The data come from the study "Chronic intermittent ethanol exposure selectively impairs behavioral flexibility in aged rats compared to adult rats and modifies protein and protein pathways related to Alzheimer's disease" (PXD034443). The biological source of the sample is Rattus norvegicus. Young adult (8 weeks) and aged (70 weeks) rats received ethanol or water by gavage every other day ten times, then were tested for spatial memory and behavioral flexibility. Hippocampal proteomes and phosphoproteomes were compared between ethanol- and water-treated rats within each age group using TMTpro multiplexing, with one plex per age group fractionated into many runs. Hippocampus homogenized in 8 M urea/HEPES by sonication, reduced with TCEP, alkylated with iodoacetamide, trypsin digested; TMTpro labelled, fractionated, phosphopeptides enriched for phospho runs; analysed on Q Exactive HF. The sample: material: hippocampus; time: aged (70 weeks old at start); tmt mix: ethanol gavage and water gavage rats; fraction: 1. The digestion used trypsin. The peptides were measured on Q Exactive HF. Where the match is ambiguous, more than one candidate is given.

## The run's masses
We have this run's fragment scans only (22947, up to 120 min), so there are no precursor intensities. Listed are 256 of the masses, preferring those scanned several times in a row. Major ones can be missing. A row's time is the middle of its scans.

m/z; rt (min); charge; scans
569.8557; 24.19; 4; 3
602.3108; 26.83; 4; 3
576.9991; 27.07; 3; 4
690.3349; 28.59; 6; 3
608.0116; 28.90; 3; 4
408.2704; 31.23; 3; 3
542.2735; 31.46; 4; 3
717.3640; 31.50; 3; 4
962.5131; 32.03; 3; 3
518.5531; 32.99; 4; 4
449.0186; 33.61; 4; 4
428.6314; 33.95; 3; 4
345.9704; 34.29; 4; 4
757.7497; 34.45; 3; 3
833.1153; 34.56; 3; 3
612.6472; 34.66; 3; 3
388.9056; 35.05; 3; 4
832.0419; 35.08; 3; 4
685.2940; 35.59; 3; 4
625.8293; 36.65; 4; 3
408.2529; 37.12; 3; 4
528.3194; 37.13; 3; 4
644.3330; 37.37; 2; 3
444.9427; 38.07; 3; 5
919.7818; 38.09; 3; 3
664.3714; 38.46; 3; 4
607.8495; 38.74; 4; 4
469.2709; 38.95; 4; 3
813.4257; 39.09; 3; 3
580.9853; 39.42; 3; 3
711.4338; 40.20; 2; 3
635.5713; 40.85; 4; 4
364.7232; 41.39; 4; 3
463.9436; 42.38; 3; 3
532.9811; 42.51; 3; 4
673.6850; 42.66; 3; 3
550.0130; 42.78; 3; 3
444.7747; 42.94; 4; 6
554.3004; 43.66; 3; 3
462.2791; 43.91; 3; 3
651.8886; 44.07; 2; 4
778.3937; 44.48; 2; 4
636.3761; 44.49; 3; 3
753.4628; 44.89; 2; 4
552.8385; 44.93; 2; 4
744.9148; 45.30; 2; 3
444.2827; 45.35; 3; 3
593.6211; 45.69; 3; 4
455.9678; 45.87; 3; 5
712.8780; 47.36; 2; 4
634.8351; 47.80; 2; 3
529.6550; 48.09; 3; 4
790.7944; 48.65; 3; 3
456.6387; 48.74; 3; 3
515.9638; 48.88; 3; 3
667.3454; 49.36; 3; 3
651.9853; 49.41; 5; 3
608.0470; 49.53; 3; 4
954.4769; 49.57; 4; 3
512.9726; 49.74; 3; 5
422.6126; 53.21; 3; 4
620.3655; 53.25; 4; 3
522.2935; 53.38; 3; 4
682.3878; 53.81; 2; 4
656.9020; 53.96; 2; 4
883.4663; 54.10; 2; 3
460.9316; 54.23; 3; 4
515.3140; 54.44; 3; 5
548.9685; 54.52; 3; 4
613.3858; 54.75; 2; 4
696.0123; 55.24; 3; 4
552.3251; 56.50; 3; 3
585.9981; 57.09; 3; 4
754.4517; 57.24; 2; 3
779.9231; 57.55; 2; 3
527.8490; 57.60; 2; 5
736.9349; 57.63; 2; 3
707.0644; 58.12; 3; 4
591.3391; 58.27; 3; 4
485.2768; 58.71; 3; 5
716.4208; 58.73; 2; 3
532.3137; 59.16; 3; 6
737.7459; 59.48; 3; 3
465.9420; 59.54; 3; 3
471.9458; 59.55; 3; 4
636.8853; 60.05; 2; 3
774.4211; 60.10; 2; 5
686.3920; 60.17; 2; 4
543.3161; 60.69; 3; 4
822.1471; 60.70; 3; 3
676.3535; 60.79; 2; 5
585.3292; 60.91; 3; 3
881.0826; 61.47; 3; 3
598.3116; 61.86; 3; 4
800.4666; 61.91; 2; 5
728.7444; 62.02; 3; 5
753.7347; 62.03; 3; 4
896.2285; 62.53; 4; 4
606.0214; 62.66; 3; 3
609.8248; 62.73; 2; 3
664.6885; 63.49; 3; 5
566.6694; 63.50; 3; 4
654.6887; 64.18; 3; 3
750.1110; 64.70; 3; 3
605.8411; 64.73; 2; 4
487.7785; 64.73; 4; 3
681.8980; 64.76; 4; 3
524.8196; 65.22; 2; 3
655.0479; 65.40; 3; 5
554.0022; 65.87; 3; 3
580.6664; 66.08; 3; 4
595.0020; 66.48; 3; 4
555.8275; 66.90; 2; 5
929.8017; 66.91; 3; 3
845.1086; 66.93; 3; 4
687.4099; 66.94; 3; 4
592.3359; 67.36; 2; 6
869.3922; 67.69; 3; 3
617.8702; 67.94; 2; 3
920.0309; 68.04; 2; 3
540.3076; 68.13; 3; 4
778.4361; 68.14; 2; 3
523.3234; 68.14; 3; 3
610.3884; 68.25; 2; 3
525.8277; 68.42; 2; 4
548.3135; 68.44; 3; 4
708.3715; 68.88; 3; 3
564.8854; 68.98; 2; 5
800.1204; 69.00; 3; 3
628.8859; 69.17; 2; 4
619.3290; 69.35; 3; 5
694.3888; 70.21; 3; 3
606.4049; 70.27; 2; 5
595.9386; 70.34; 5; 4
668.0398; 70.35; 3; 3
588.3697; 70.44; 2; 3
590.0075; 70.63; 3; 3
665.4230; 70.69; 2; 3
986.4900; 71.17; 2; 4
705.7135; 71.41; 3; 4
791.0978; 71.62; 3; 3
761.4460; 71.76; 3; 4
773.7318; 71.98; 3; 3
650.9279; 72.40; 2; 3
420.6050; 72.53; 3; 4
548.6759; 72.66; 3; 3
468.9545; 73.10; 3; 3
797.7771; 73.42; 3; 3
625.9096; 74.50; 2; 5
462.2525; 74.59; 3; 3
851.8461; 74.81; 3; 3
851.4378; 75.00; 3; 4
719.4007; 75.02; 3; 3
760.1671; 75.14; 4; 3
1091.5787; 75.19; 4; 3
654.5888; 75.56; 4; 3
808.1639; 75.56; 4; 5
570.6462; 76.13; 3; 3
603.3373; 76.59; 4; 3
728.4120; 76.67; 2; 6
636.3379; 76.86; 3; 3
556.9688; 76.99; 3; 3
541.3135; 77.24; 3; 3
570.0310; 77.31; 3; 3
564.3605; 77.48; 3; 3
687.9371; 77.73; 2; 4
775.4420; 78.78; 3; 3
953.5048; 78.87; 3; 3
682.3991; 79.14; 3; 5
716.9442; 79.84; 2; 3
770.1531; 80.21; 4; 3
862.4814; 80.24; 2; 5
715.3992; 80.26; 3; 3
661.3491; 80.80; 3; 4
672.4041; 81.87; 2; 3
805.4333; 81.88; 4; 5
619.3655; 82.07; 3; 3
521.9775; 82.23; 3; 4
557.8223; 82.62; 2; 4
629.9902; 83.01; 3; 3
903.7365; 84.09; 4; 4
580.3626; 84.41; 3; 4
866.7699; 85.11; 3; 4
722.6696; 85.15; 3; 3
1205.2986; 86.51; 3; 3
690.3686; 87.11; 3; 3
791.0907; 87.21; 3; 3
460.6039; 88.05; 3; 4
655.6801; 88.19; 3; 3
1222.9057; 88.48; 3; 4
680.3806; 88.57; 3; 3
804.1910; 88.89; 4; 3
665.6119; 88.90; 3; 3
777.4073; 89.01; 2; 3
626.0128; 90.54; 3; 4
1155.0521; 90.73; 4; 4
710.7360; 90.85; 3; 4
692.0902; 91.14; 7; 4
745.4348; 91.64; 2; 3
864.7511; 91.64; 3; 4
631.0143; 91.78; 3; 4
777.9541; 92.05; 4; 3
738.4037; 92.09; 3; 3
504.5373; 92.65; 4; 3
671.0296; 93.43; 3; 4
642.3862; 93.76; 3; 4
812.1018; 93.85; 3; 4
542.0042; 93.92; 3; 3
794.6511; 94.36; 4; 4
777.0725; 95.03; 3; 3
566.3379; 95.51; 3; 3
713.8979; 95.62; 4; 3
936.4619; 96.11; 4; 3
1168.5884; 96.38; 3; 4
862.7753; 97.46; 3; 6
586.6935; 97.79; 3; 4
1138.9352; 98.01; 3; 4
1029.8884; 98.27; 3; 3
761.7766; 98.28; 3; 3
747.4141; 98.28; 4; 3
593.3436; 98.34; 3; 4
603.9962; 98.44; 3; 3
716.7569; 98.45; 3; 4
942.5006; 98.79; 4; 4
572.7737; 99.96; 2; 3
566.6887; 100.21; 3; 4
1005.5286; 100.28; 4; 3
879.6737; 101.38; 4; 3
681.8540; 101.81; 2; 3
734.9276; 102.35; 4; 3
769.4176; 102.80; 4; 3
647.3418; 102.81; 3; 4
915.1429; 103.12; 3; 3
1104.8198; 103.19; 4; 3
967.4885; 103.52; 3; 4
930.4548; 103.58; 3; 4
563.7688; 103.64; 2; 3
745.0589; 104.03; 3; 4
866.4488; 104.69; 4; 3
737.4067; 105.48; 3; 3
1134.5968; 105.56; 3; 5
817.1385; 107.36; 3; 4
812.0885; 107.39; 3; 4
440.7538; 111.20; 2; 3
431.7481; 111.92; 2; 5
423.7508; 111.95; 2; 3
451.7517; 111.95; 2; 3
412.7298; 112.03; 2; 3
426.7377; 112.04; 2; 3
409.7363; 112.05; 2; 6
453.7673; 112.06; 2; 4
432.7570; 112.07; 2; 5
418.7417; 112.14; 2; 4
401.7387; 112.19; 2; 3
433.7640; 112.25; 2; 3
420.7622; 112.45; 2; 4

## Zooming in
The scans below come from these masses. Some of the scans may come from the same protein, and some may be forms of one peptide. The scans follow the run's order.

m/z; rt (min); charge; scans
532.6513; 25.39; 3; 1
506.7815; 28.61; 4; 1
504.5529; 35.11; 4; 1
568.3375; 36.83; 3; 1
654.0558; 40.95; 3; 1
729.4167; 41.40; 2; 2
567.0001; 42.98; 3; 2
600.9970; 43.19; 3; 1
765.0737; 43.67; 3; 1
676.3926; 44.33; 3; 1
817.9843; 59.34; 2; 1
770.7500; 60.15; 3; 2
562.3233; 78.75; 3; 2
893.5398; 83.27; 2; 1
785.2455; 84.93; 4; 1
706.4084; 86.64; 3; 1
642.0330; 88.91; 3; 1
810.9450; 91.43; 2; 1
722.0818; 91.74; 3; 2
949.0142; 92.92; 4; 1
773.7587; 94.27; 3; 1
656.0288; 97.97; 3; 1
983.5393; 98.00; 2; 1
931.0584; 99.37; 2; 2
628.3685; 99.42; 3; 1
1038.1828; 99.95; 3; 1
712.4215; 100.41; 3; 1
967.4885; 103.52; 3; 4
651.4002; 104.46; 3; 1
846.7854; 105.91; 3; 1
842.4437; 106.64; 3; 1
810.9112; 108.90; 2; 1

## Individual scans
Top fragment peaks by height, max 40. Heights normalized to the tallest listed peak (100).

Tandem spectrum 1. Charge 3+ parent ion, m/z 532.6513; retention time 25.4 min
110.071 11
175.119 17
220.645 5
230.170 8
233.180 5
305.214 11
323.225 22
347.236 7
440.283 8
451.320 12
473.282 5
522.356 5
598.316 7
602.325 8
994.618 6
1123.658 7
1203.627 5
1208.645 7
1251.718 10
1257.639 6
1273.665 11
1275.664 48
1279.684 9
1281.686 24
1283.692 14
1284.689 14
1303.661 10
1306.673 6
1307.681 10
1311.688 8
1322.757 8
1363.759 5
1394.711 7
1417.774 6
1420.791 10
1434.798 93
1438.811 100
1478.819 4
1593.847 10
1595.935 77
Identified fragments:
175.119	y1 +R
473.282	y4 +QAV
602.325	y5 +E
994.618	b4
1123.658	b5 +E
1251.718	b6 +Q
1322.757	b7 +A
1595.935	precursor
305.214	whole tag
Sequence: (tmtpro)-GK(tmtpro)AEEQAVR
Confidence: 0.90
Protein: Plectin (Plec, P30427)

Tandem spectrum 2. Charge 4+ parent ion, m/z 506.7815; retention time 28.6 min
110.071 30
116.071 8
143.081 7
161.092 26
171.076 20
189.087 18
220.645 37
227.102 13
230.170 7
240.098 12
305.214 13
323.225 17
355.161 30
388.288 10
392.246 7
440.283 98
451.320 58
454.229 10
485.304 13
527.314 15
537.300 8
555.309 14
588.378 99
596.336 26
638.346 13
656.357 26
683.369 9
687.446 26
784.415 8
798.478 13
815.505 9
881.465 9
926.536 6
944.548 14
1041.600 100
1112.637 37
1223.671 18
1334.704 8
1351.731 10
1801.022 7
Identified fragments:
451.320	y1 +K(tmtpro)
588.378	y2 +H
687.446	y3 +V
815.505	y4 +Q
944.548	y5 +E
1041.600	y6 +P
1112.637	y7 +A
656.357	b3 +(tmtpro)-TSY
784.415	b4 +Q
798.478	y4-NH3
926.536	y5-H2O
1223.671	y8-NH3
1351.731	y9-NH3
638.346	b3-H2O
227.102	PE internal
355.161	PEQ internal
454.229	PEQV internal
110.071	Imm-H
305.214	whole tag
Sequence: (tmtpro)-TSYQQAPEQVHK(tmtpro)
Confidence: 0.98
Protein: Cholinephosphotransferase 1 (Chpt1, Q66H21)

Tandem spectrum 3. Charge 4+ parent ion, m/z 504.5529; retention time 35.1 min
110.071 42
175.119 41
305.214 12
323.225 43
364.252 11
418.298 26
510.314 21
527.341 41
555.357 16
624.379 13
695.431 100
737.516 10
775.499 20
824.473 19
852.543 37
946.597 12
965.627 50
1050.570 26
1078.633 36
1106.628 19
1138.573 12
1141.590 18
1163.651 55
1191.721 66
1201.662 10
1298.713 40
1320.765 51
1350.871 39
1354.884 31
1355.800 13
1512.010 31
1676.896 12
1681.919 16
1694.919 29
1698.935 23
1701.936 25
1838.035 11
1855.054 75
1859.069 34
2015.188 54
Identified fragments:
175.119	y1 +R
527.341	y4 +PVR
695.431	y6 +PA
824.473	y7 +E
1050.570	y9 +PE
1163.651	y10 +L
737.516	b1 +(tmtpro)-K(tmtpro)
852.543	b2 +D
965.627	b3 +L
1191.721	b5 +PE
1320.765	b6 +E
510.314	y4-NH3
2015.188	precursor
305.214	whole tag
Sequence: (tmtpro)-K(tmtpro)DLPEEPAPVRR
Confidence: 0.99
Protein: Leucine-rich PPR motif-containing protein, mitochondrial (Lrpprc, Q5SGE0)

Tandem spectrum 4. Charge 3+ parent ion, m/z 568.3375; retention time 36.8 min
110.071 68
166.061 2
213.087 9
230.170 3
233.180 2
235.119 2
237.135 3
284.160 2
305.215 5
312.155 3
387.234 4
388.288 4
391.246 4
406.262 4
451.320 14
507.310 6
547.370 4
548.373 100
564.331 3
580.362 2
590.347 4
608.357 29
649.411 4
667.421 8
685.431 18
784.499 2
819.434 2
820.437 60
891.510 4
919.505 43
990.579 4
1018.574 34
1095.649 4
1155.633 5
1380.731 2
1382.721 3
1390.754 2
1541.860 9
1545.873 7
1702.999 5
Identified fragments:
451.320	y1 +K(tmtpro)
548.373	y2 +P
685.431	y3 +H
784.499	y4 +V
1095.649	y7 +PDV
406.262	b1 +(tmtpro)-T
507.310	b2 +T
608.357	b3 +T
820.437	b5 +PD
919.505	b6 +V
1018.574	b7 +V
1155.633	b8 +H
667.421	y3-H2O
590.347	b3-H2O
580.362	a3
891.510	a6
990.579	a7
1702.999	precursor
213.087	PD internal
235.119	HP internal
237.135	VH internal
312.155	PDV internal
110.071	Imm-H
305.215	whole tag
Sequence: (tmtpro)-TTTPDVVHPK(tmtpro)
Confidence: 0.99
Protein: Oxidation resistance protein 1 (Oxr1, Q4V8B0)

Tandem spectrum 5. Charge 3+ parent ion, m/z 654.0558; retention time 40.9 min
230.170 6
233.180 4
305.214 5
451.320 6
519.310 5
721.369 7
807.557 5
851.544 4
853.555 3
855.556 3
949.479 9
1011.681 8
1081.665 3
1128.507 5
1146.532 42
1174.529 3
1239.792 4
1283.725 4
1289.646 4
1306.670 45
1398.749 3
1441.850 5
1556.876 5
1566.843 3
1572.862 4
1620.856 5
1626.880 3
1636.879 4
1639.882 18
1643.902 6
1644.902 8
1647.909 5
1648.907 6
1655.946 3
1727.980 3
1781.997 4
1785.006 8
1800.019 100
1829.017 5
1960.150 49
Identified fragments:
451.320	y1 +K(tmtpro)
1011.681	y3 +K(tmtpro)Q
1239.792	y5 +ID
1441.850	y7 +SD
1556.876	y8 +D
519.310	b2 +(tmtpro)-VD
721.369	b4 +SD
949.479	b6 +ID
1960.150	precursor
305.214	whole tag
Sequence: (tmtpro)-VDSDIDK(tmtpro)QK(tmtpro)
Confidence: 0.90
Protein: Receptor-type tyrosine-protein phosphatase N2 (Ptprn2, Q63475)

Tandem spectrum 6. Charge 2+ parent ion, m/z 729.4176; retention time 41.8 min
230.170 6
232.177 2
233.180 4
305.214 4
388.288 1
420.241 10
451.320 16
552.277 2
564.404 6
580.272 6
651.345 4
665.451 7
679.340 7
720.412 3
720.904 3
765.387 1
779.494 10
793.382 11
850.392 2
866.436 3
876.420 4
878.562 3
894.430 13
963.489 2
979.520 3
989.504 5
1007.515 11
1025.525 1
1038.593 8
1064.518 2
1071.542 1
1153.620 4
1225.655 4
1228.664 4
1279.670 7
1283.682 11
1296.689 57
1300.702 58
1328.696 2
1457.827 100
Identified fragments:
451.320	y1 +K(tmtpro)
564.404	y2 +I
665.451	y3 +T
779.494	y4 +N
878.562	y5 +V
1038.593	y6 +C(cam)
420.241	b1 +(tmtpro)-D
580.272	b2 +C(cam)
679.340	b3 +V
793.382	b4 +N
894.430	b5 +T
1007.515	b6 +I
876.420	b5-H2O
989.504	b6-H2O
552.277	a2
651.345	a3
765.387	a4
866.436	a5
979.520	a6
720.412	precursor-H2O(2+)
720.904	precursor-NH3(2+)
1457.827	precursor
305.214	whole tag
Sequence: (tmtpro)-DC(cam)VNTIK(tmtpro)
Confidence: 0.99
Protein: Mitochondrial outer membrane protein SLC25A46 (Slc25a46, Q5EB62)

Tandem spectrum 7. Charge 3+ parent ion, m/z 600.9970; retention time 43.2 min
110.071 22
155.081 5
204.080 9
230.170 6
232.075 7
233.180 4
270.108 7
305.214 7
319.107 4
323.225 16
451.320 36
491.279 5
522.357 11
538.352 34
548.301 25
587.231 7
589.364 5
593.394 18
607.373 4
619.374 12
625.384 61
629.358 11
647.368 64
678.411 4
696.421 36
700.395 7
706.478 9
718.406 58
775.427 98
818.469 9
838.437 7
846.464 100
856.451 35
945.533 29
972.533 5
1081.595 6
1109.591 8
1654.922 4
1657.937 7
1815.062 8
Identified fragments:
451.320	y1 +K(tmtpro)
538.352	y2 +S
625.384	y3 +S
696.421	y4 +A
856.451	y5 +C(cam)
491.279	b2 +(tmtpro)-GE
548.301	b3 +G
647.368	b4 +V
718.406	b5 +A
775.427	b6 +G
846.464	b7 +A
945.533	b8 +V
607.373	y3-H2O
678.411	y4-H2O
838.437	y5-H2O
629.358	b4-H2O
700.395	b5-H2O
619.374	a4
818.469	a7
204.080	C(cam)A-CO internal
232.075	C(cam)A internal
319.107	C(cam)AS internal
305.214	whole tag
Sequence: (tmtpro)-GEGVAGAVC(cam)ASSK(tmtpro)
Confidence: 0.99
Protein: Non-lysosomal glucosylceramidase (Gba2, Q5M868)

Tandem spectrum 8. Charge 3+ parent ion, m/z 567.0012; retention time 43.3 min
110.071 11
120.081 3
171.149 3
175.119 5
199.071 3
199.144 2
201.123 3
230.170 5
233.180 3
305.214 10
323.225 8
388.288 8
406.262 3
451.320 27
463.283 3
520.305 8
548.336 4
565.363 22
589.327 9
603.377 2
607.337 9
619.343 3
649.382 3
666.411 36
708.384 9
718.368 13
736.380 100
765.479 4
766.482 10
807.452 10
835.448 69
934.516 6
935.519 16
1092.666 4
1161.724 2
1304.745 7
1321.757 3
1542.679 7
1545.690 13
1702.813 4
Identified fragments:
451.320	y1 +K(tmtpro)
565.363	y2 +N
666.411	y3 +T
765.479	y4 +V
1092.666	y7 +EVV
406.262	b1 +(tmtpro)-T
463.283	b2 +G
520.305	b3 +G
607.337	b4 +S
736.380	b5 +E
835.448	b6 +V
934.516	b7 +V
548.336	y2-NH3
649.382	y3-NH3
589.327	b4-H2O
718.368	b5-H2O
708.384	a5
807.452	a6
171.149	VV-CO internal
199.144	VV internal
201.123	VT internal
305.214	whole tag
Sequence: (tmtpro)-TGGSEVVVTNK(tmtpro)
Confidence: 0.99
Protein: E3 ubiquitin-protein ligase (Nedd4a, A6KEM8)

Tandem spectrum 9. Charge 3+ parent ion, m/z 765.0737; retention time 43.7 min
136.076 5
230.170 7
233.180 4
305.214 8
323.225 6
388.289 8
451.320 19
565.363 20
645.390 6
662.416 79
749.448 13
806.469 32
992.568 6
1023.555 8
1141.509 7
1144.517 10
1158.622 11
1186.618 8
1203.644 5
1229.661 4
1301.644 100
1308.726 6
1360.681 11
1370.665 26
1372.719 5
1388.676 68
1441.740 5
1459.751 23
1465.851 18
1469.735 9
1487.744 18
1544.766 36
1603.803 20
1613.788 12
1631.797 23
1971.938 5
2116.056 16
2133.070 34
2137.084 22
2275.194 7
Identified fragments:
451.320	y1 +K(tmtpro)
565.363	y2 +N
662.416	y3 +P
749.448	y4 +S
806.469	y5 +G
992.568	y7 +SV
1023.555	b7
1186.618	b8 +Y
1301.644	b9 +D
1388.676	b10 +S
1487.744	b11 +V
1544.766	b12 +G
1631.797	b13 +S
645.390	y3-NH3
1370.665	b10-H2O
1469.735	b11-H2O
1613.788	b13-H2O
1158.622	a8
1360.681	a10
1459.751	a11
1603.803	a13
136.076	Imm-Y
305.214	whole tag
Sequence: (tmtpro)-RAETFGGYDSVGSPNK(tmtpro)
Confidence: 0.99
Protein: Rho/Rac guanine nucleotide exchange factor 18 (Arhgef18, A0A8I5ZLL3)

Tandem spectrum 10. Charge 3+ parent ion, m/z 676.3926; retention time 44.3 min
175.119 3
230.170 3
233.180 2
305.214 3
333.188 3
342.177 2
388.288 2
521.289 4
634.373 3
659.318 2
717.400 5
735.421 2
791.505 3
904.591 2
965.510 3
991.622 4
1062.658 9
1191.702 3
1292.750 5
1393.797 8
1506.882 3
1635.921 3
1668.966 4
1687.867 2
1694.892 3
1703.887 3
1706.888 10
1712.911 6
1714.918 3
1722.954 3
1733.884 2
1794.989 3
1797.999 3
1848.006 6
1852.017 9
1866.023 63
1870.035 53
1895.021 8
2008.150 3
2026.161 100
Identified fragments:
175.119	y1 +R
791.505	y4 +K(tmtpro)PS
904.591	y5 +L
991.622	y6 +S
1062.658	y7 +A
1191.702	y8 +E
1292.750	y9 +T
1393.797	y10 +T
1506.882	y11 +I
1635.921	y12 +E
521.289	b2 +(tmtpro)-SE
634.373	b3 +I
735.421	b4 +T
965.510	b6 +TE
1668.966	b10
342.177	y3-NH3
305.214	whole tag
Sequence: (tmtpro)-SEITTEASLK(tmtpro)PSR
Confidence: 0.99
Protein: Anoctamin (Ano3, F1M0A0)

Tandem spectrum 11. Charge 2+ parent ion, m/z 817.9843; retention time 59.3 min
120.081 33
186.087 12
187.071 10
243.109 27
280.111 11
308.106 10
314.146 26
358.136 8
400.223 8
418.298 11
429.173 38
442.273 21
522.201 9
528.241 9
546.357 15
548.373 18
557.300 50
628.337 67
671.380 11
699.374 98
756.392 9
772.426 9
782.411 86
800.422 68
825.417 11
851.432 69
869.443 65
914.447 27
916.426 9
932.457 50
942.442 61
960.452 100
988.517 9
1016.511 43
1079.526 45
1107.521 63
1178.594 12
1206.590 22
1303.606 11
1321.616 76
Identified fragments:
548.373	y2 +PK(tmtpro)
418.298	b1 +(tmtpro)-L
546.357	b2 +Q
Sequence: (tmtpro)-LQPDELSPK(tmtpro)
Confidence: 0.90
Protein: Receptor-type tyrosine-protein phosphatase N2 (Ptprn2, Q63475)

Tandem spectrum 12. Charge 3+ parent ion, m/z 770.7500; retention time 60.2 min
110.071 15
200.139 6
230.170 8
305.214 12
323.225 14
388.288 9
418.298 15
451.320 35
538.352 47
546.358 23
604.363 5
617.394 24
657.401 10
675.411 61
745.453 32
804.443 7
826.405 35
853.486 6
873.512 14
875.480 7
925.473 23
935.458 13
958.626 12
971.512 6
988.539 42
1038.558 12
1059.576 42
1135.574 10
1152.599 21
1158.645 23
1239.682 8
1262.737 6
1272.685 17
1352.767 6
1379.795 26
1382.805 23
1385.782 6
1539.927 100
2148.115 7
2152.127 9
Identified fragments:
451.320	y1 +K(tmtpro)
538.352	y2 +S
675.411	y3 +H
826.405	y4 +C(triox)
925.473	y5 +V
1038.558	y6 +I
1152.599	y7 +N
418.298	b1 +(tmtpro)-L
546.358	b2 +Q
617.394	b3 +A
745.453	b4 +Q
873.512	b5 +Q
988.539	b6 +D
1059.576	b7 +A
1158.645	b8 +V
1272.685	b9 +N
1385.782	b10 +I
657.401	y3-H2O
1135.574	y7-NH3
971.512	b6-NH3
110.071	Imm-H
305.214	whole tag
Sequence: (tmtpro)-LQAQQDAVNIVC(triox)HSK(tmtpro)
Confidence: 0.90
Protein: 26S proteasome non-ATPase regulatory subunit 4 (Psmd4, A6K2U1)

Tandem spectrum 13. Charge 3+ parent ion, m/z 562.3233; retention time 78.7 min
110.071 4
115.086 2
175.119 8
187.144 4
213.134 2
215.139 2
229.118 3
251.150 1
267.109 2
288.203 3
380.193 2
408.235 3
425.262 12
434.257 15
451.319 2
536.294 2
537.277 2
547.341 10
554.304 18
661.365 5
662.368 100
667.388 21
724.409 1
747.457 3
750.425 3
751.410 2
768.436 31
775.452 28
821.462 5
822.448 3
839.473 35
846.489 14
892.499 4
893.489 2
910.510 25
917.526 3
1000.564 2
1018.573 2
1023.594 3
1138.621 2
Identified fragments:
175.119	y1 +R
288.203	y2 +L
425.262	y3 +H
213.134	y3(2+)
554.304	y4 +E
667.388	y5 +L
768.436	y6 +T
839.473	y7 +A
910.510	y8 +A
1023.594	y9 +I
1138.621	y10 +D
434.257	b1 +(tmtpro)-E
547.341	b2 +I
662.368	b3 +D
775.452	b4 +I
846.489	b5 +A
917.526	b6 +A
1018.573	b7 +T
408.235	y3-NH3
536.294	y4-H2O
537.277	y4-NH3
750.425	y6-H2O
751.410	y6-NH3
821.462	y7-H2O
822.448	y7-NH3
892.499	y8-H2O
893.489	y8-NH3
1000.564	b7-H2O
747.457	a4
187.144	TL-CO internal
215.139	TL internal
229.118	ID internal
251.150	HL internal
267.109	EH internal
380.193	LEH internal
110.071	Imm-H
Sequence: (tmtpro)-EIDIAATLEHLR
Confidence: 0.99
Protein: Receptor-type tyrosine-protein phosphatase N2 (Ptprn2, Q63475)

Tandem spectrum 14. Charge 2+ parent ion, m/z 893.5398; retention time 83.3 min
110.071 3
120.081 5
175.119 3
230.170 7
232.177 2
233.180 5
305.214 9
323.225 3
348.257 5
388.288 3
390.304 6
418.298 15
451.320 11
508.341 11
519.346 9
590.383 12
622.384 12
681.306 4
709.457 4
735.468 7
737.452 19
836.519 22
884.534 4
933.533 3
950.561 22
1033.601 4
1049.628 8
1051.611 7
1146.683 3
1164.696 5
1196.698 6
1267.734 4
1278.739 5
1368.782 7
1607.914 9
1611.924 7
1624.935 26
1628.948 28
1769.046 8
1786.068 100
Identified fragments:
451.320	y1 +K(tmtpro)
508.341	y2 +G
622.384	y3 +N
735.468	y4 +L
1049.628	y7 +VNT
1196.698	y8 +F
1267.734	y9 +A
1368.782	y10 +T
418.298	b1 +(tmtpro)-L
519.346	b2 +T
590.383	b3 +A
737.452	b4 +F
836.519	b5 +V
950.561	b6 +N
1051.611	b7 +T
1164.696	b8 +L
1278.739	b9 +N
933.533	b6-NH3
1033.601	b7-H2O
1146.683	b8-H2O
390.304	a1
709.457	a4
884.534	precursor-H2O(2+)
1786.068	precursor
120.081	Imm-F
305.214	whole tag
Sequence: (tmtpro)-LTAFVNTLNGK(tmtpro)
Confidence: 0.99
Protein: 26S proteasome non-ATPase regulatory subunit 4 (Psmd4, A6K2U1)

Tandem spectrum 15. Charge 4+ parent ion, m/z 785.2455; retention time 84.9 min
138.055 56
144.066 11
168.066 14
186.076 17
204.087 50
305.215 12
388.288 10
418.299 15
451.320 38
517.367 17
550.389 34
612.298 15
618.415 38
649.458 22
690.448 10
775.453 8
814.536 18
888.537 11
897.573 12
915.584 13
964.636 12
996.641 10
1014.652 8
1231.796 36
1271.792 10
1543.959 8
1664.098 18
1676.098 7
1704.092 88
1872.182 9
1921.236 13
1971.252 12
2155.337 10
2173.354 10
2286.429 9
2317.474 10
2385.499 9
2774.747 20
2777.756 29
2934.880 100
Identified fragments:
451.320	y1 +K(tmtpro)
550.389	y2 +V
649.458	y3 +V
964.636	y6 +TTL
1231.796	y9 +PAV
1664.098	y10 +K(tmtpro)
1921.236	y13 +SAV
2317.474	y17
418.299	b1 +(tmtpro)-L
517.367	b2 +V
618.415	b3 +T
814.536	b5 +PV
915.584	b6 +T
1014.652	b7 +V
1271.792	b10 +SAV
1704.092	b11 +K(tmtpro)
1872.182	b13 +PA
1971.252	b14 +V
2173.354	b16 +TT
2286.429	b17 +L
2385.499	b18 +V
897.573	b6-H2O
996.641	b7-H2O
2155.337	b16-H2O
1676.098	a11
138.055	HexNAc fragment
144.066	HexNAc fragment
168.066	HexNAc-2H2O
186.076	HexNAc-H2O
204.087	HexNAc
2934.880	Y0
690.448	SAVK(tmtpro) internal
305.215	whole tag
Sequence: (tmtpro)-LVTPVTVSAVK(tmtpro)PAVTTLVVK(tmtpro) and O-linked sugar of composition HexNAc1 (+203.079 Da), position not fixed by the fragments
Confidence: 0.90
Protein: Host cell factor 1 (Hcfc1, D3ZN95)

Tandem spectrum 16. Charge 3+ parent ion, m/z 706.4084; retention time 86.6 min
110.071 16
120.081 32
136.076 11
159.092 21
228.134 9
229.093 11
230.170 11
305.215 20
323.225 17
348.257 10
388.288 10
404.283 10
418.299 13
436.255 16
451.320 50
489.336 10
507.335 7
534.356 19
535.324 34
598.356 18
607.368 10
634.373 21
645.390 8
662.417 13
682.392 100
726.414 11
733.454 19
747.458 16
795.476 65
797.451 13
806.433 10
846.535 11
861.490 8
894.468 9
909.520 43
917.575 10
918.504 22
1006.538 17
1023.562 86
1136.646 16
Identified fragments:
451.320	y1 +K(tmtpro)
598.356	y2 +M(ox)
726.414	y3 +Q
797.451	y4 +A
436.255	b1 +(tmtpro)-M
535.324	b2 +V
682.392	b3 +F
795.476	b4 +I
909.520	b5 +N
1023.562	b6 +N
1136.646	b7 +I
534.356	y2-CH4SO
662.417	y3-CH4SO
733.454	y4-CH4SO
846.535	y5-CH4SO
917.575	y6-CH4SO
1006.538	b6-NH3
228.134	IN internal
229.093	NN internal
120.081	Imm-F
305.215	whole tag
Sequence: (tmtpro)-MVFINNIALAQM(ox)K(tmtpro)
Confidence: 0.99
Protein: Leucine-rich PPR motif-containing protein, mitochondrial (Lrpprc, Q5SGE0)

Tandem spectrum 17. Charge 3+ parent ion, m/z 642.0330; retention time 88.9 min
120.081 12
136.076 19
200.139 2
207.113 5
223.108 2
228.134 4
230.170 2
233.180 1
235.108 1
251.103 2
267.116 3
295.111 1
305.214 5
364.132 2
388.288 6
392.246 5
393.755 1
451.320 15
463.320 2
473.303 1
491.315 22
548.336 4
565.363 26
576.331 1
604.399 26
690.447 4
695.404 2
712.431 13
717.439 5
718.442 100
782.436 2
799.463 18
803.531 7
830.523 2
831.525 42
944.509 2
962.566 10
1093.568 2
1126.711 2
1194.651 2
Identified fragments:
451.320	y1 +K(tmtpro)
565.363	y2 +N
712.431	y3 +F
799.463	y4 +S
1093.568	y6 +MY
392.246	b1 +(tmtpro)-S
491.315	b2 +V
604.399	b3 +I
718.442	b4 +N
831.525	b5 +I
962.566	b6 +M
548.336	y2-NH3
695.404	y3-NH3
782.436	y4-NH3
944.509	y5-H2O
473.303	b2-H2O
1194.651	b8-H2O
463.320	a2
690.447	a4
803.531	a5
200.139	IN-CO internal
207.113	SF-CO internal
223.108	YS-CO internal
228.134	IN internal
235.108	SF internal
251.103	YS internal
267.116	MY-CO internal
295.111	MY internal
120.081	Imm-F
136.076	Imm-Y
305.214	whole tag
Sequence: (tmtpro)-SVINIMYSFNK(tmtpro)
Confidence: 0.99
Protein: Mitochondrial outer membrane protein SLC25A46 (Slc25a46, Q5EB62)

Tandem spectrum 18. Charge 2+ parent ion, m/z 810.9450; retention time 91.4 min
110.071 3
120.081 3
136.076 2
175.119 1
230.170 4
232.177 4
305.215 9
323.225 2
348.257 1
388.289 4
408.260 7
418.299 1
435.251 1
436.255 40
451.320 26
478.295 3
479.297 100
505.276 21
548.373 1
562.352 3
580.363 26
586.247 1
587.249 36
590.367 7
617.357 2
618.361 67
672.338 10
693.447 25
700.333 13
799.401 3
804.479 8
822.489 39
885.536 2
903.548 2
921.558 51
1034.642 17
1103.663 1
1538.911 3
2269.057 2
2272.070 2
Identified fragments:
451.320	y1 +K(tmtpro)
580.363	y2 +E
693.447	y3 +I
822.489	y4 +E
921.558	y5 +V
1034.642	y6 +L
436.255	b1 +(tmtpro)-M
587.249	b2 +C(triox)
700.333	b3 +L
799.401	b4 +V
562.352	y2-H2O
804.479	y4-H2O
903.548	y5-H2O
408.260	a1
672.338	a3
305.215	whole tag
Sequence: (tmtpro)-MC(triox)LVEIEK(tmtpro)
Confidence: 0.90
Protein: NADH-ubiquinone oxidoreductase 75 kDa subunit, mitochondrial (Ndufs1, Q66HF1)

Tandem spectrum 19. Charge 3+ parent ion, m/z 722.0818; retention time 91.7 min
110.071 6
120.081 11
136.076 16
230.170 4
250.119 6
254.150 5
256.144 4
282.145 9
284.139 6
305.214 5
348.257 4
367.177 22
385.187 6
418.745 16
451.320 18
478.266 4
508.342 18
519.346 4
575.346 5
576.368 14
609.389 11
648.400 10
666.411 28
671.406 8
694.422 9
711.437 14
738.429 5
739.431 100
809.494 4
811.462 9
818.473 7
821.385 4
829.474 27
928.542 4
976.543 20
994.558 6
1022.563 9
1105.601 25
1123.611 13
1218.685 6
Identified fragments:
451.320	y1 +K(tmtpro)
508.342	y2 +G
609.389	y3 +T
666.411	y4 +G
829.474	y5 +Y
928.542	y6 +V
519.346	b2 +(tmtpro)-TI
576.368	b3 +G
739.431	b4 +Y
1022.563	b6 +PW
1123.611	b7 +T
648.400	y4-H2O
811.462	y5-H2O
818.473	b5-H2O
1105.601	b7-H2O
1218.685	b8-H2O
711.437	a4
256.144	PW-CO internal
284.139	PW internal
367.177	PWT-H2O internal
385.187	PWT internal
136.076	Imm-Y
305.214	whole tag
Sequence: (tmtpro)-TIGYPWTLVYGTGK(tmtpro)
Confidence: 0.99
Protein: Oxidation resistance protein 1 (Oxr1, Q4V8B0)

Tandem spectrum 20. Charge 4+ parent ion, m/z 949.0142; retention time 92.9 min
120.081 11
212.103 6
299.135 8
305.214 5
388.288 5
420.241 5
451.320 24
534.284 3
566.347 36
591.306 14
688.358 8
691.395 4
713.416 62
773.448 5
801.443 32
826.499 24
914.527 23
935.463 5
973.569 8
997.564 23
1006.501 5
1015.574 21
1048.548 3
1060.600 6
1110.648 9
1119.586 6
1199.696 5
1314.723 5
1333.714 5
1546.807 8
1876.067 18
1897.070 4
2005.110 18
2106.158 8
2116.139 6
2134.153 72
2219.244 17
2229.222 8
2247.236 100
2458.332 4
Identified fragments:
451.320	y1 +K(tmtpro)
566.347	y2 +D
713.416	y3 +F
826.499	y4 +L
973.569	y5 +F
1060.600	y6 +S
1546.807	y11
420.241	b1 +(tmtpro)-D
534.284	b2 +N
591.306	b3 +G
688.358	b4 +P
801.443	b5 +L
914.527	b6 +I
1015.574	b7 +T
1199.696	b9 +LA
1314.723	b10 +D
1876.067	b12 +EK(tmtpro)
2005.110	b13 +E
2134.153	b14 +E
2247.236	b15 +L
2458.332	b17 +PN
997.564	b7-H2O
1110.648	b8-H2O
2116.139	b14-H2O
2229.222	b15-H2O
773.448	a5
2106.158	a14
2219.244	a15
212.103	PN internal
299.135	PNS internal
691.395	EK(tmtpro)E internal
120.081	Imm-F
305.214	whole tag
Sequence: (tmtpro)-DNGPLITLADEK(tmtpro)EELPNSSTSFLFDK(tmtpro)
Confidence: 0.99
Protein: Neurobeachin (Nbea, A0A8I6AP41)

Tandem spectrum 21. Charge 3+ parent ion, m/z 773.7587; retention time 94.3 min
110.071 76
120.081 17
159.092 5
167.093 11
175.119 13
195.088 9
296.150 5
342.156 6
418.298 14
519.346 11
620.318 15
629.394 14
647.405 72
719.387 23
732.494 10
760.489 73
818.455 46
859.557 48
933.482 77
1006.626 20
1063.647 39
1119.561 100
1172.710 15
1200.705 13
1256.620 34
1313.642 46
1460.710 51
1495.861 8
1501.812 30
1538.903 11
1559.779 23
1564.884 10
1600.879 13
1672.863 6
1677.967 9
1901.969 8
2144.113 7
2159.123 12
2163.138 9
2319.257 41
Identified fragments:
175.119	y1 +R
620.318	y5
719.387	y6 +V
818.455	y7 +V
933.482	y8 +D
1119.561	y9 +W
1256.620	y10 +H
1313.642	y11 +G
1460.710	y12 +F
1559.779	y13 +V
1672.863	y14 +I
1901.969	y16 +TQ
418.298	b1 +(tmtpro)-L
519.346	b2 +T
647.405	b3 +Q
760.489	b4 +I
859.557	b5 +V
1006.626	b6 +F
1063.647	b7 +G
1200.705	b8 +H
1501.812	b10 +WD
1600.879	b11 +V
629.394	b3-H2O
732.494	a4
1172.710	a8
2319.257	precursor
167.093	GH-CO internal
195.088	GH internal
342.156	FGH internal
110.071	Imm-H
120.081	Imm-F
159.092	Imm-W
Sequence: (tmtpro)-LTQIVFGHWDVVTC(cam)LAR
Confidence: 0.99
Protein: Neurobeachin (Nbea, A0A8I6AP41)

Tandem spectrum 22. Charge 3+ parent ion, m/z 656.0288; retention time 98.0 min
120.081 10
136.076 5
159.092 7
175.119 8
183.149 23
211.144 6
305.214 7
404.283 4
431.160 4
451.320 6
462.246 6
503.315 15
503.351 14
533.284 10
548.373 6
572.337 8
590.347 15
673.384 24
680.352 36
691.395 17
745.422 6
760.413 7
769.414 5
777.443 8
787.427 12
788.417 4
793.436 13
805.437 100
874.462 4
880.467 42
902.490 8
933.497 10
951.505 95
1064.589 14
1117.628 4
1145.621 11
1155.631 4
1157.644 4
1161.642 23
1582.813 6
Identified fragments:
175.119	y1 +R
462.246	y3 +WT
533.284	y4 +A
680.352	y5 +F
793.436	y6 +I
880.467	y7 +S
951.505	y8 +A
1064.589	y9 +I
1161.642	y10 +P
503.315	b2 +(tmtpro)-PT
590.347	b3 +S
691.395	b4 +T
805.437	b5 +N
902.490	b6 +P
933.497	y8-H2O
572.337	b3-H2O
673.384	b4-H2O
787.427	b5-H2O
788.417	b5-NH3
1155.631	b9-H2O
777.443	a5
183.149	PI-CO internal
211.144	PI internal
120.081	Imm-F
159.092	Imm-W
305.214	whole tag
Sequence: (tmtpro)-PTSTNPIASIFAWTR
Confidence: 0.99
Protein: Isocitrate dehydrogenase [NADP], mitochondrial (Idh2, P56574)

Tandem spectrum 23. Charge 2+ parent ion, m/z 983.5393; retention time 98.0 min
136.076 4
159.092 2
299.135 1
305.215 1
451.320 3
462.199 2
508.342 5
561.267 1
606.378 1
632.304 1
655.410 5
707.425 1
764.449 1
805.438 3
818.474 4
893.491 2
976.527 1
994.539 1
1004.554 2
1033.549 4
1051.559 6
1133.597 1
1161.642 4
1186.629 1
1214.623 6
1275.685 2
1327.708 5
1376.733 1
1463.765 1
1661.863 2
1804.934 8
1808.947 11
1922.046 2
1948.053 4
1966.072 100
Identified fragments:
1161.642	y10
1275.685	y11 +N
1376.733	y12 +T
1463.765	y13 +S
805.438	b5
1966.072	precursor
159.092	Imm-W
305.215	whole tag
Sequence: (tmtpro)-PTSTNPIASIFAWTR
Confidence: 0.90
Protein: Isocitrate dehydrogenase [NADP], mitochondrial (Idh2, P56574)

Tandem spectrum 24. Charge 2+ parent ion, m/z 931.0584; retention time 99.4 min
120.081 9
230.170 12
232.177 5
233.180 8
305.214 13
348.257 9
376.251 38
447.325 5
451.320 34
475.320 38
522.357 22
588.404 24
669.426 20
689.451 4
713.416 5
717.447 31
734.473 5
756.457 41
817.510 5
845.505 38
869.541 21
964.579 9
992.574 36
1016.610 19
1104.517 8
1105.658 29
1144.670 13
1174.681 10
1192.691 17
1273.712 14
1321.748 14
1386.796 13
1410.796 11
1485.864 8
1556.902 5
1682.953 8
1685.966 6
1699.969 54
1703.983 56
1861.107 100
Identified fragments:
451.320	y1 +K(tmtpro)
522.357	y2 +A
669.426	y3 +F
756.457	y4 +S
869.541	y5 +L
1016.610	y6 +F
1144.670	y7 +Q
1273.712	y8 +E
1386.796	y9 +L
1485.864	y10 +V
376.251	b1 +(tmtpro)-A
475.320	b2 +V
588.404	b3 +L
717.447	b4 +E
845.505	b5 +Q
992.574	b6 +F
1105.658	b7 +L
1192.691	b8 +S
1410.796	b10 +FA
1174.681	b8-H2O
1321.748	b9-H2O
348.257	a1
447.325	a2
689.451	a4
817.510	a5
964.579	a6
1861.107	precursor
120.081	Imm-F
305.214	whole tag
Sequence: (tmtpro)-AVLEQFLSFAK(tmtpro)
Confidence: 0.99
Protein: Neurobeachin (Nbea, A0A8I6AP41)

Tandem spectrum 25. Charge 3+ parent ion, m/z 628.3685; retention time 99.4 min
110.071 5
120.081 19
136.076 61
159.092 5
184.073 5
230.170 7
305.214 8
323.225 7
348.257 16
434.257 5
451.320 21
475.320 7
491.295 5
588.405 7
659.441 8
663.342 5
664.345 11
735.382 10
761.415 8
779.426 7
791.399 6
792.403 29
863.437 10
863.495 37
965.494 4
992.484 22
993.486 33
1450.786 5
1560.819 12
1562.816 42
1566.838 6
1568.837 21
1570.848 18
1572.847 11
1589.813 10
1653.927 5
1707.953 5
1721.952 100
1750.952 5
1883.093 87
Identified fragments: none made
Sequence: unassigned

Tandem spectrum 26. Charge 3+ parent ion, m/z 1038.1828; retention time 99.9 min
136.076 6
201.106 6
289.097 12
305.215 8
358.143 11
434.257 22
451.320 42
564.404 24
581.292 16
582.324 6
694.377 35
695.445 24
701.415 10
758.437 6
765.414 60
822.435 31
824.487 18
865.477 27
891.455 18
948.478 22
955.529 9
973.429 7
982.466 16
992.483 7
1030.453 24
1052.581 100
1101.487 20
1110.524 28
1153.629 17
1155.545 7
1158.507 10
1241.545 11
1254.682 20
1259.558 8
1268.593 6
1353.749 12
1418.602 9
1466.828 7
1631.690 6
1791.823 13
Identified fragments:
451.320	y1 +K(tmtpro)
564.404	y2 +L
695.445	y3 +M
824.487	y4 +E
955.529	y5 +M
1052.581	y6 +P
1153.629	y7 +T
1254.682	y8 +T
1353.749	y9 +V
1466.828	y10 +I
434.257	b1 +(tmtpro)-E
581.292	b2 +M(ox)
694.377	b3 +L
765.414	b4 +A
822.435	b5 +G
973.429	b6 +C(triox)
1030.453	b7 +G
1101.487	b8 +A
1158.507	b9 +G
1259.558	b10 +T
701.415	b4-CH4SO
758.437	b5-CH4SO
1241.545	b10-H2O
289.097	C(cam)Q internal
358.143	PME internal
305.215	whole tag
Sequence: (tmtpro)-EM(ox)LAGC(triox)GAGTC(cam)QVIVTTPMEMLK(tmtpro)
Confidence: 0.90
Protein: Mitochondrial glutamate carrier 1 (Slc25a22, A0A0G2K5L2)

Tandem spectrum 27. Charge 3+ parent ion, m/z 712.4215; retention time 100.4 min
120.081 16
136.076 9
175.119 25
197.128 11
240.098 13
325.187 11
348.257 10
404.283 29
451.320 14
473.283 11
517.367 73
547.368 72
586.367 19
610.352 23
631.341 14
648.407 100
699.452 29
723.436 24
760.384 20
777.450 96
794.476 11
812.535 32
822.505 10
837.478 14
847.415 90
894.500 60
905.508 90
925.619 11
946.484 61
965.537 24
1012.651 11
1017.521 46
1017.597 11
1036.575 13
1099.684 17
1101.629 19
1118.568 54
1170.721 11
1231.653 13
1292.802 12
Identified fragments:
175.119	y1 +R
473.283	y4 +AQV
586.367	y5 +I
699.452	y6 +I
812.535	y7 +L
925.619	y8 +L
1012.651	y9 +S
1099.684	y10 +S
1170.721	y11 +A
610.352	b3 +(tmtpro)-GFT
723.436	b4 +L
837.478	b5 +N
894.500	b6 +G
965.537	b7 +A
1036.575	b8 +A
120.081	Imm-F
Sequence: (tmtpro)-GFTLNGAASSLLIIAQVR
Confidence: 0.99
Protein: Leucine-rich PPR motif-containing protein, mitochondrial (Lrpprc, Q5SGE0)

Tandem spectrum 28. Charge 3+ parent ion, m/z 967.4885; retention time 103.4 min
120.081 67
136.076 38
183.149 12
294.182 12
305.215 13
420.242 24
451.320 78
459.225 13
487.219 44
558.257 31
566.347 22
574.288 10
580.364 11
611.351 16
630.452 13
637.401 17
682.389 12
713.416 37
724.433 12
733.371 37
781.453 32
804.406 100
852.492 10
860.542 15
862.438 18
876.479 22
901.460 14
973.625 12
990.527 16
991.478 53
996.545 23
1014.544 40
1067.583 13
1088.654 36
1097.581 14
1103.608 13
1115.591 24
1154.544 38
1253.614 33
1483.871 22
Identified fragments:
451.320	y1 +K(tmtpro)
566.347	y2 +D
713.416	y3 +F
876.479	y4 +Y
990.527	y5 +N
1103.608	y6 +L
420.242	b1 +(tmtpro)-D
733.371	b4 +PSE
804.406	b5 +A
901.460	b6 +P
1014.544	b7 +I
1115.591	b8 +T
1097.581	b8-H2O
574.288	PITFD internal
120.081	Imm-F
136.076	Imm-Y
305.215	whole tag
Sequence: (tmtpro)-DPSEAPITFDADSFLNYFDK(tmtpro)
Confidence: 0.99
Protein: Ecdysoneless cell cycle regulator (Ecd, D3ZA55)

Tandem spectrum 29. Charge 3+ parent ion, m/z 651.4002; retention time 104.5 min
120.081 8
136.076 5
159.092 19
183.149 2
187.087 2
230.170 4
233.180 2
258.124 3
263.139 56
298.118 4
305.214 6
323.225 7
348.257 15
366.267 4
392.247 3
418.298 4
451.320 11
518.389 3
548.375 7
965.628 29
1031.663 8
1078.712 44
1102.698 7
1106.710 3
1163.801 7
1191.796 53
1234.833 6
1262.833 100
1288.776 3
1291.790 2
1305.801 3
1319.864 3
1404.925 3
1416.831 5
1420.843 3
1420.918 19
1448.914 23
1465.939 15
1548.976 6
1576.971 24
Identified fragments:
263.139	y2 +PF
418.298	b1 +(tmtpro)-L
965.628	b3 +K(tmtpro)D
1078.712	b4 +L
1191.796	b5 +I
1262.833	b6 +A
1448.914	b7 +W
1576.971	b8 +Q
1163.801	a5
1234.833	a6
1420.918	a7
1548.976	a8
258.124	AW internal
120.081	Imm-F
159.092	Imm-W
305.214	whole tag
Sequence: (tmtpro)-LK(tmtpro)DLIAWQIPF
Confidence: 0.99
Protein: Dedicator of cyto-kinesis 1 (Dock1, A0ABK0LYE1)

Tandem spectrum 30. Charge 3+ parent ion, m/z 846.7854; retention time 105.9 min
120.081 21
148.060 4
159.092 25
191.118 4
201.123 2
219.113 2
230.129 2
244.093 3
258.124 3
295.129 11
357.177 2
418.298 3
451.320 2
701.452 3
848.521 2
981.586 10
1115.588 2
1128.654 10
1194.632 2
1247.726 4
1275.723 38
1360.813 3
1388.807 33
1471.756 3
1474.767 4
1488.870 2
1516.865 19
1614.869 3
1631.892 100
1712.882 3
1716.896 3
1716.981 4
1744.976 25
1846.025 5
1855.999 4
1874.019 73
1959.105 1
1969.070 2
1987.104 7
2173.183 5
Identified fragments:
148.060	y1 +E
295.129	y2 +F
981.586	b3 +(tmtpro)-K(tmtpro)ED
1128.654	b4 +F
1275.723	b5 +F
1388.807	b6 +I
1516.865	b7 +Q
1631.892	b8 +D
1744.976	b9 +I
1874.019	b10 +E
1987.104	b11 +I
2173.183	b12 +W
1614.869	b8-NH3
1855.999	b10-H2O
1247.726	a5
1360.813	a6
1488.870	a7
1716.981	a9
1846.025	a10
1959.105	a11
191.118	AF-CO internal
219.113	AF internal
230.129	WA-CO internal
244.093	QD internal
258.124	WA internal
357.177	IQD internal
120.081	Imm-F
159.092	Imm-W
Sequence: (tmtpro)-K(tmtpro)EDFFIQDIEIWAFE
Confidence: 0.99
Protein: Oxidation resistance protein 1 (Oxr1, Q4V8B0)

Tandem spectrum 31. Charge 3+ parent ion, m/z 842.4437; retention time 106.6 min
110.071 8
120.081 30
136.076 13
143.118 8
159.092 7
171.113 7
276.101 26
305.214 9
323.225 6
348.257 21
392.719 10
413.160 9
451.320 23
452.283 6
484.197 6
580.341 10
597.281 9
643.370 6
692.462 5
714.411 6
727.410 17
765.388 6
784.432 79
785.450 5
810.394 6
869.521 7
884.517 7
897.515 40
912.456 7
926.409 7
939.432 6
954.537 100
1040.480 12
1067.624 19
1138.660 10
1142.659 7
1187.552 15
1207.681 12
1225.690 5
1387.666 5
Identified fragments:
276.101	y2 +PC(cam)
413.160	y3 +H
484.197	y4 +A
597.281	y5 +L
810.394	y7 +NV
939.432	y8 +E
1040.480	y9 +T
1187.552	y10 +F
1387.666	y12 +SL
452.283	b1 +(tmtpro)-F
580.341	b3 +AG
727.410	b4 +F
784.432	b5 +G
897.515	b6 +I
954.537	b7 +G
1067.624	b8 +L
1138.660	b9 +A
1225.690	b10 +S
1207.681	b10-H2O
869.521	a6
143.118	GI-CO internal
171.113	GI internal
110.071	Imm-H
120.081	Imm-F
305.214	whole tag
Sequence: (tmtpro)-FAGFGIGLASLFTENVLAHPC(cam)
Confidence: 0.99
Protein: Mitochondrial outer membrane protein SLC25A46 (Slc25a46, Q5EB62)

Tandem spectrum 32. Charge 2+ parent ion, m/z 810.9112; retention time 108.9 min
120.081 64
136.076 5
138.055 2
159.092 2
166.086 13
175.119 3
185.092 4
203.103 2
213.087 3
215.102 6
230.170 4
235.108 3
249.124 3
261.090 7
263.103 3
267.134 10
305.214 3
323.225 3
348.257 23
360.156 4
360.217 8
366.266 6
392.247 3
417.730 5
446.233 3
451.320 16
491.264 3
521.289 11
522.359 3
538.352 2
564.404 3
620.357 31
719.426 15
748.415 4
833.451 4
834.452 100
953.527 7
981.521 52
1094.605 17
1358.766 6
Identified fragments:
166.086	y1 +F
267.134	y2 +T
521.289	b2 +(tmtpro)-TD
620.357	b3 +V
719.426	b4 +V
834.452	b5 +D
981.521	b6 +F
1094.605	b7 +L
249.124	y2-H2O
953.527	a6
215.102	DV internal
235.108	DF-CO internal
261.090	ME internal
263.103	DF internal
120.081	Imm-F
305.214	whole tag
Sequence: (tmtpro)-TDVVDFLMETF
Confidence: 0.99
Protein: Dedicator of cyto-kinesis 1 (Dock1, A0ABK0LYE1)

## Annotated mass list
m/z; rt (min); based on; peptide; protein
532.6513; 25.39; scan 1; (tmtpro)-GK(tmtpro)AEEQAVR; Plec
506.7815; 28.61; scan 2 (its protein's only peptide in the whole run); (tmtpro)-TSYQQAPEQVHK(tmtpro); Chpt1 (rests on one peptide)
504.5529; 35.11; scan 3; (tmtpro)-K(tmtpro)DLPEEPAPVRR; Lrpprc
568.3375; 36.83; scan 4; (tmtpro)-TTTPDVVHPK(tmtpro); Oxr1
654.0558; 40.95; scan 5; (tmtpro)-VDSDIDK(tmtpro)QK(tmtpro); Ptprn2
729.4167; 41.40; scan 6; (tmtpro)-DC(cam)VNTIK(tmtpro); Slc25a46
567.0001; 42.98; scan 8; (tmtpro)-TGGSEVVVTNK(tmtpro); Nedd4a
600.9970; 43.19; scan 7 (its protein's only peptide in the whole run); (tmtpro)-GEGVAGAVC(cam)ASSK(tmtpro); Gba2 (rests on one peptide)
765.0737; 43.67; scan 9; (tmtpro)-RAETFGGYDSVGSPNK(tmtpro); Arhgef18
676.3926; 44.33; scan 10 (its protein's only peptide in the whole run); (tmtpro)-SEITTEASLK(tmtpro)PSR; Ano3 (rests on one peptide)
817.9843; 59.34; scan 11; (tmtpro)-LQPDELSPK(tmtpro); Ptprn2
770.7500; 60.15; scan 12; (tmtpro)-LQAQQDAVNIVC(triox)HSK(tmtpro); Psmd4
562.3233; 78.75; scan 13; (tmtpro)-EIDIAATLEHLR; Ptprn2
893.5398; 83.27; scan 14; (tmtpro)-LTAFVNTLNGK(tmtpro); Psmd4
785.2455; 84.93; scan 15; (tmtpro)-LVTPVTVSAVK(tmtpro)PAVTTLVVK(tmtpro) plus O-linked sugar of composition HexNAc1 (+203.079 Da), site not determined; Hcfc1
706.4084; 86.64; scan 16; (tmtpro)-MVFINNIALAQM(ox)K(tmtpro); Lrpprc
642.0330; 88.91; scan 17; (tmtpro)-SVINIMYSFNK(tmtpro); Slc25a46
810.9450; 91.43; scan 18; (tmtpro)-MC(triox)LVEIEK(tmtpro); Ndufs1
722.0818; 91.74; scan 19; (tmtpro)-TIGYPWTLVYGTGK(tmtpro); Oxr1
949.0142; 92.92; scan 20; (tmtpro)-DNGPLITLADEK(tmtpro)EELPNSSTSFLFDK(tmtpro); Nbea
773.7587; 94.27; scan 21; (tmtpro)-LTQIVFGHWDVVTC(cam)LAR; Nbea
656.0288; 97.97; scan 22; (tmtpro)-PTSTNPIASIFAWTR; Idh2
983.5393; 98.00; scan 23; (tmtpro)-PTSTNPIASIFAWTR; Idh2
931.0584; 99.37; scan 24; (tmtpro)-AVLEQFLSFAK(tmtpro); Nbea
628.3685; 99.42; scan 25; no label; -
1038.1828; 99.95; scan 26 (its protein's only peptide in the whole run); (tmtpro)-EM(ox)LAGC(triox)GAGTC(cam)QVIVTTPMEMLK(tmtpro); Slc25a22 (rests on one peptide)
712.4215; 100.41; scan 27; (tmtpro)-GFTLNGAASSLLIIAQVR; Lrpprc
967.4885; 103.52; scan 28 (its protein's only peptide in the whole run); (tmtpro)-DPSEAPITFDADSFLNYFDK(tmtpro); Ecd (rests on one peptide)
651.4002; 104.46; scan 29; (tmtpro)-LK(tmtpro)DLIAWQIPF; Dock1
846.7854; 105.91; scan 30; (tmtpro)-K(tmtpro)EDFFIQDIEIWAFE; Oxr1
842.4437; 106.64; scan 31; (tmtpro)-FAGFGIGLASLFTENVLAHPC(cam); Slc25a46
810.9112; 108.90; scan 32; (tmtpro)-TDVVDFLMETF; Dock1

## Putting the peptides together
- Scans 3, 16 and 27: 3 peptides of Leucine-rich PPR motif-containing protein, mitochondrial (Lrpprc, Q5SGE0). These scans cover residues 66-77, 1098-1115 and 1175-1187 of its 1392 residues.
- Scans 4, 19 and 30: 3 peptides of Oxidation resistance protein 1 (Oxr1, Q4V8B0). These scans cover residues 167-176, 696-709 and 825-839 of its 839 residues.
- Scans 5, 11 and 13: 3 peptides of Receptor-type tyrosine-protein phosphatase N2 (Ptprn2, Q63475). These scans cover residues 220-237 and 960-971 of its 1004 residues.
- Scans 6, 17 and 31: 3 peptides of Mitochondrial outer membrane protein SLC25A46 (Slc25a46, Q5EB62). These scans cover residues 100-120, 142-152 and 371-377 of its 418 residues.
- Scans 12 and 14: 2 peptides of 26S proteasome non-ATPase regulatory subunit 4 (Psmd4, A6K2U1). These scans cover residues 26-40 and 153-163 of its 380 residues.
- Scans 20, 21 and 24: 3 peptides of Neurobeachin (Nbea, A0A8I6AP41). These scans cover residues 561-571, 1117-1142 and 2722-2738 of its 2956 residues.
- Scans 29 and 32: 2 peptides of Dedicator of cyto-kinesis 1 (Dock1, A0ABK0LYE1). These scans cover residues 980-990 and 1585-1595 of its 1885 residues.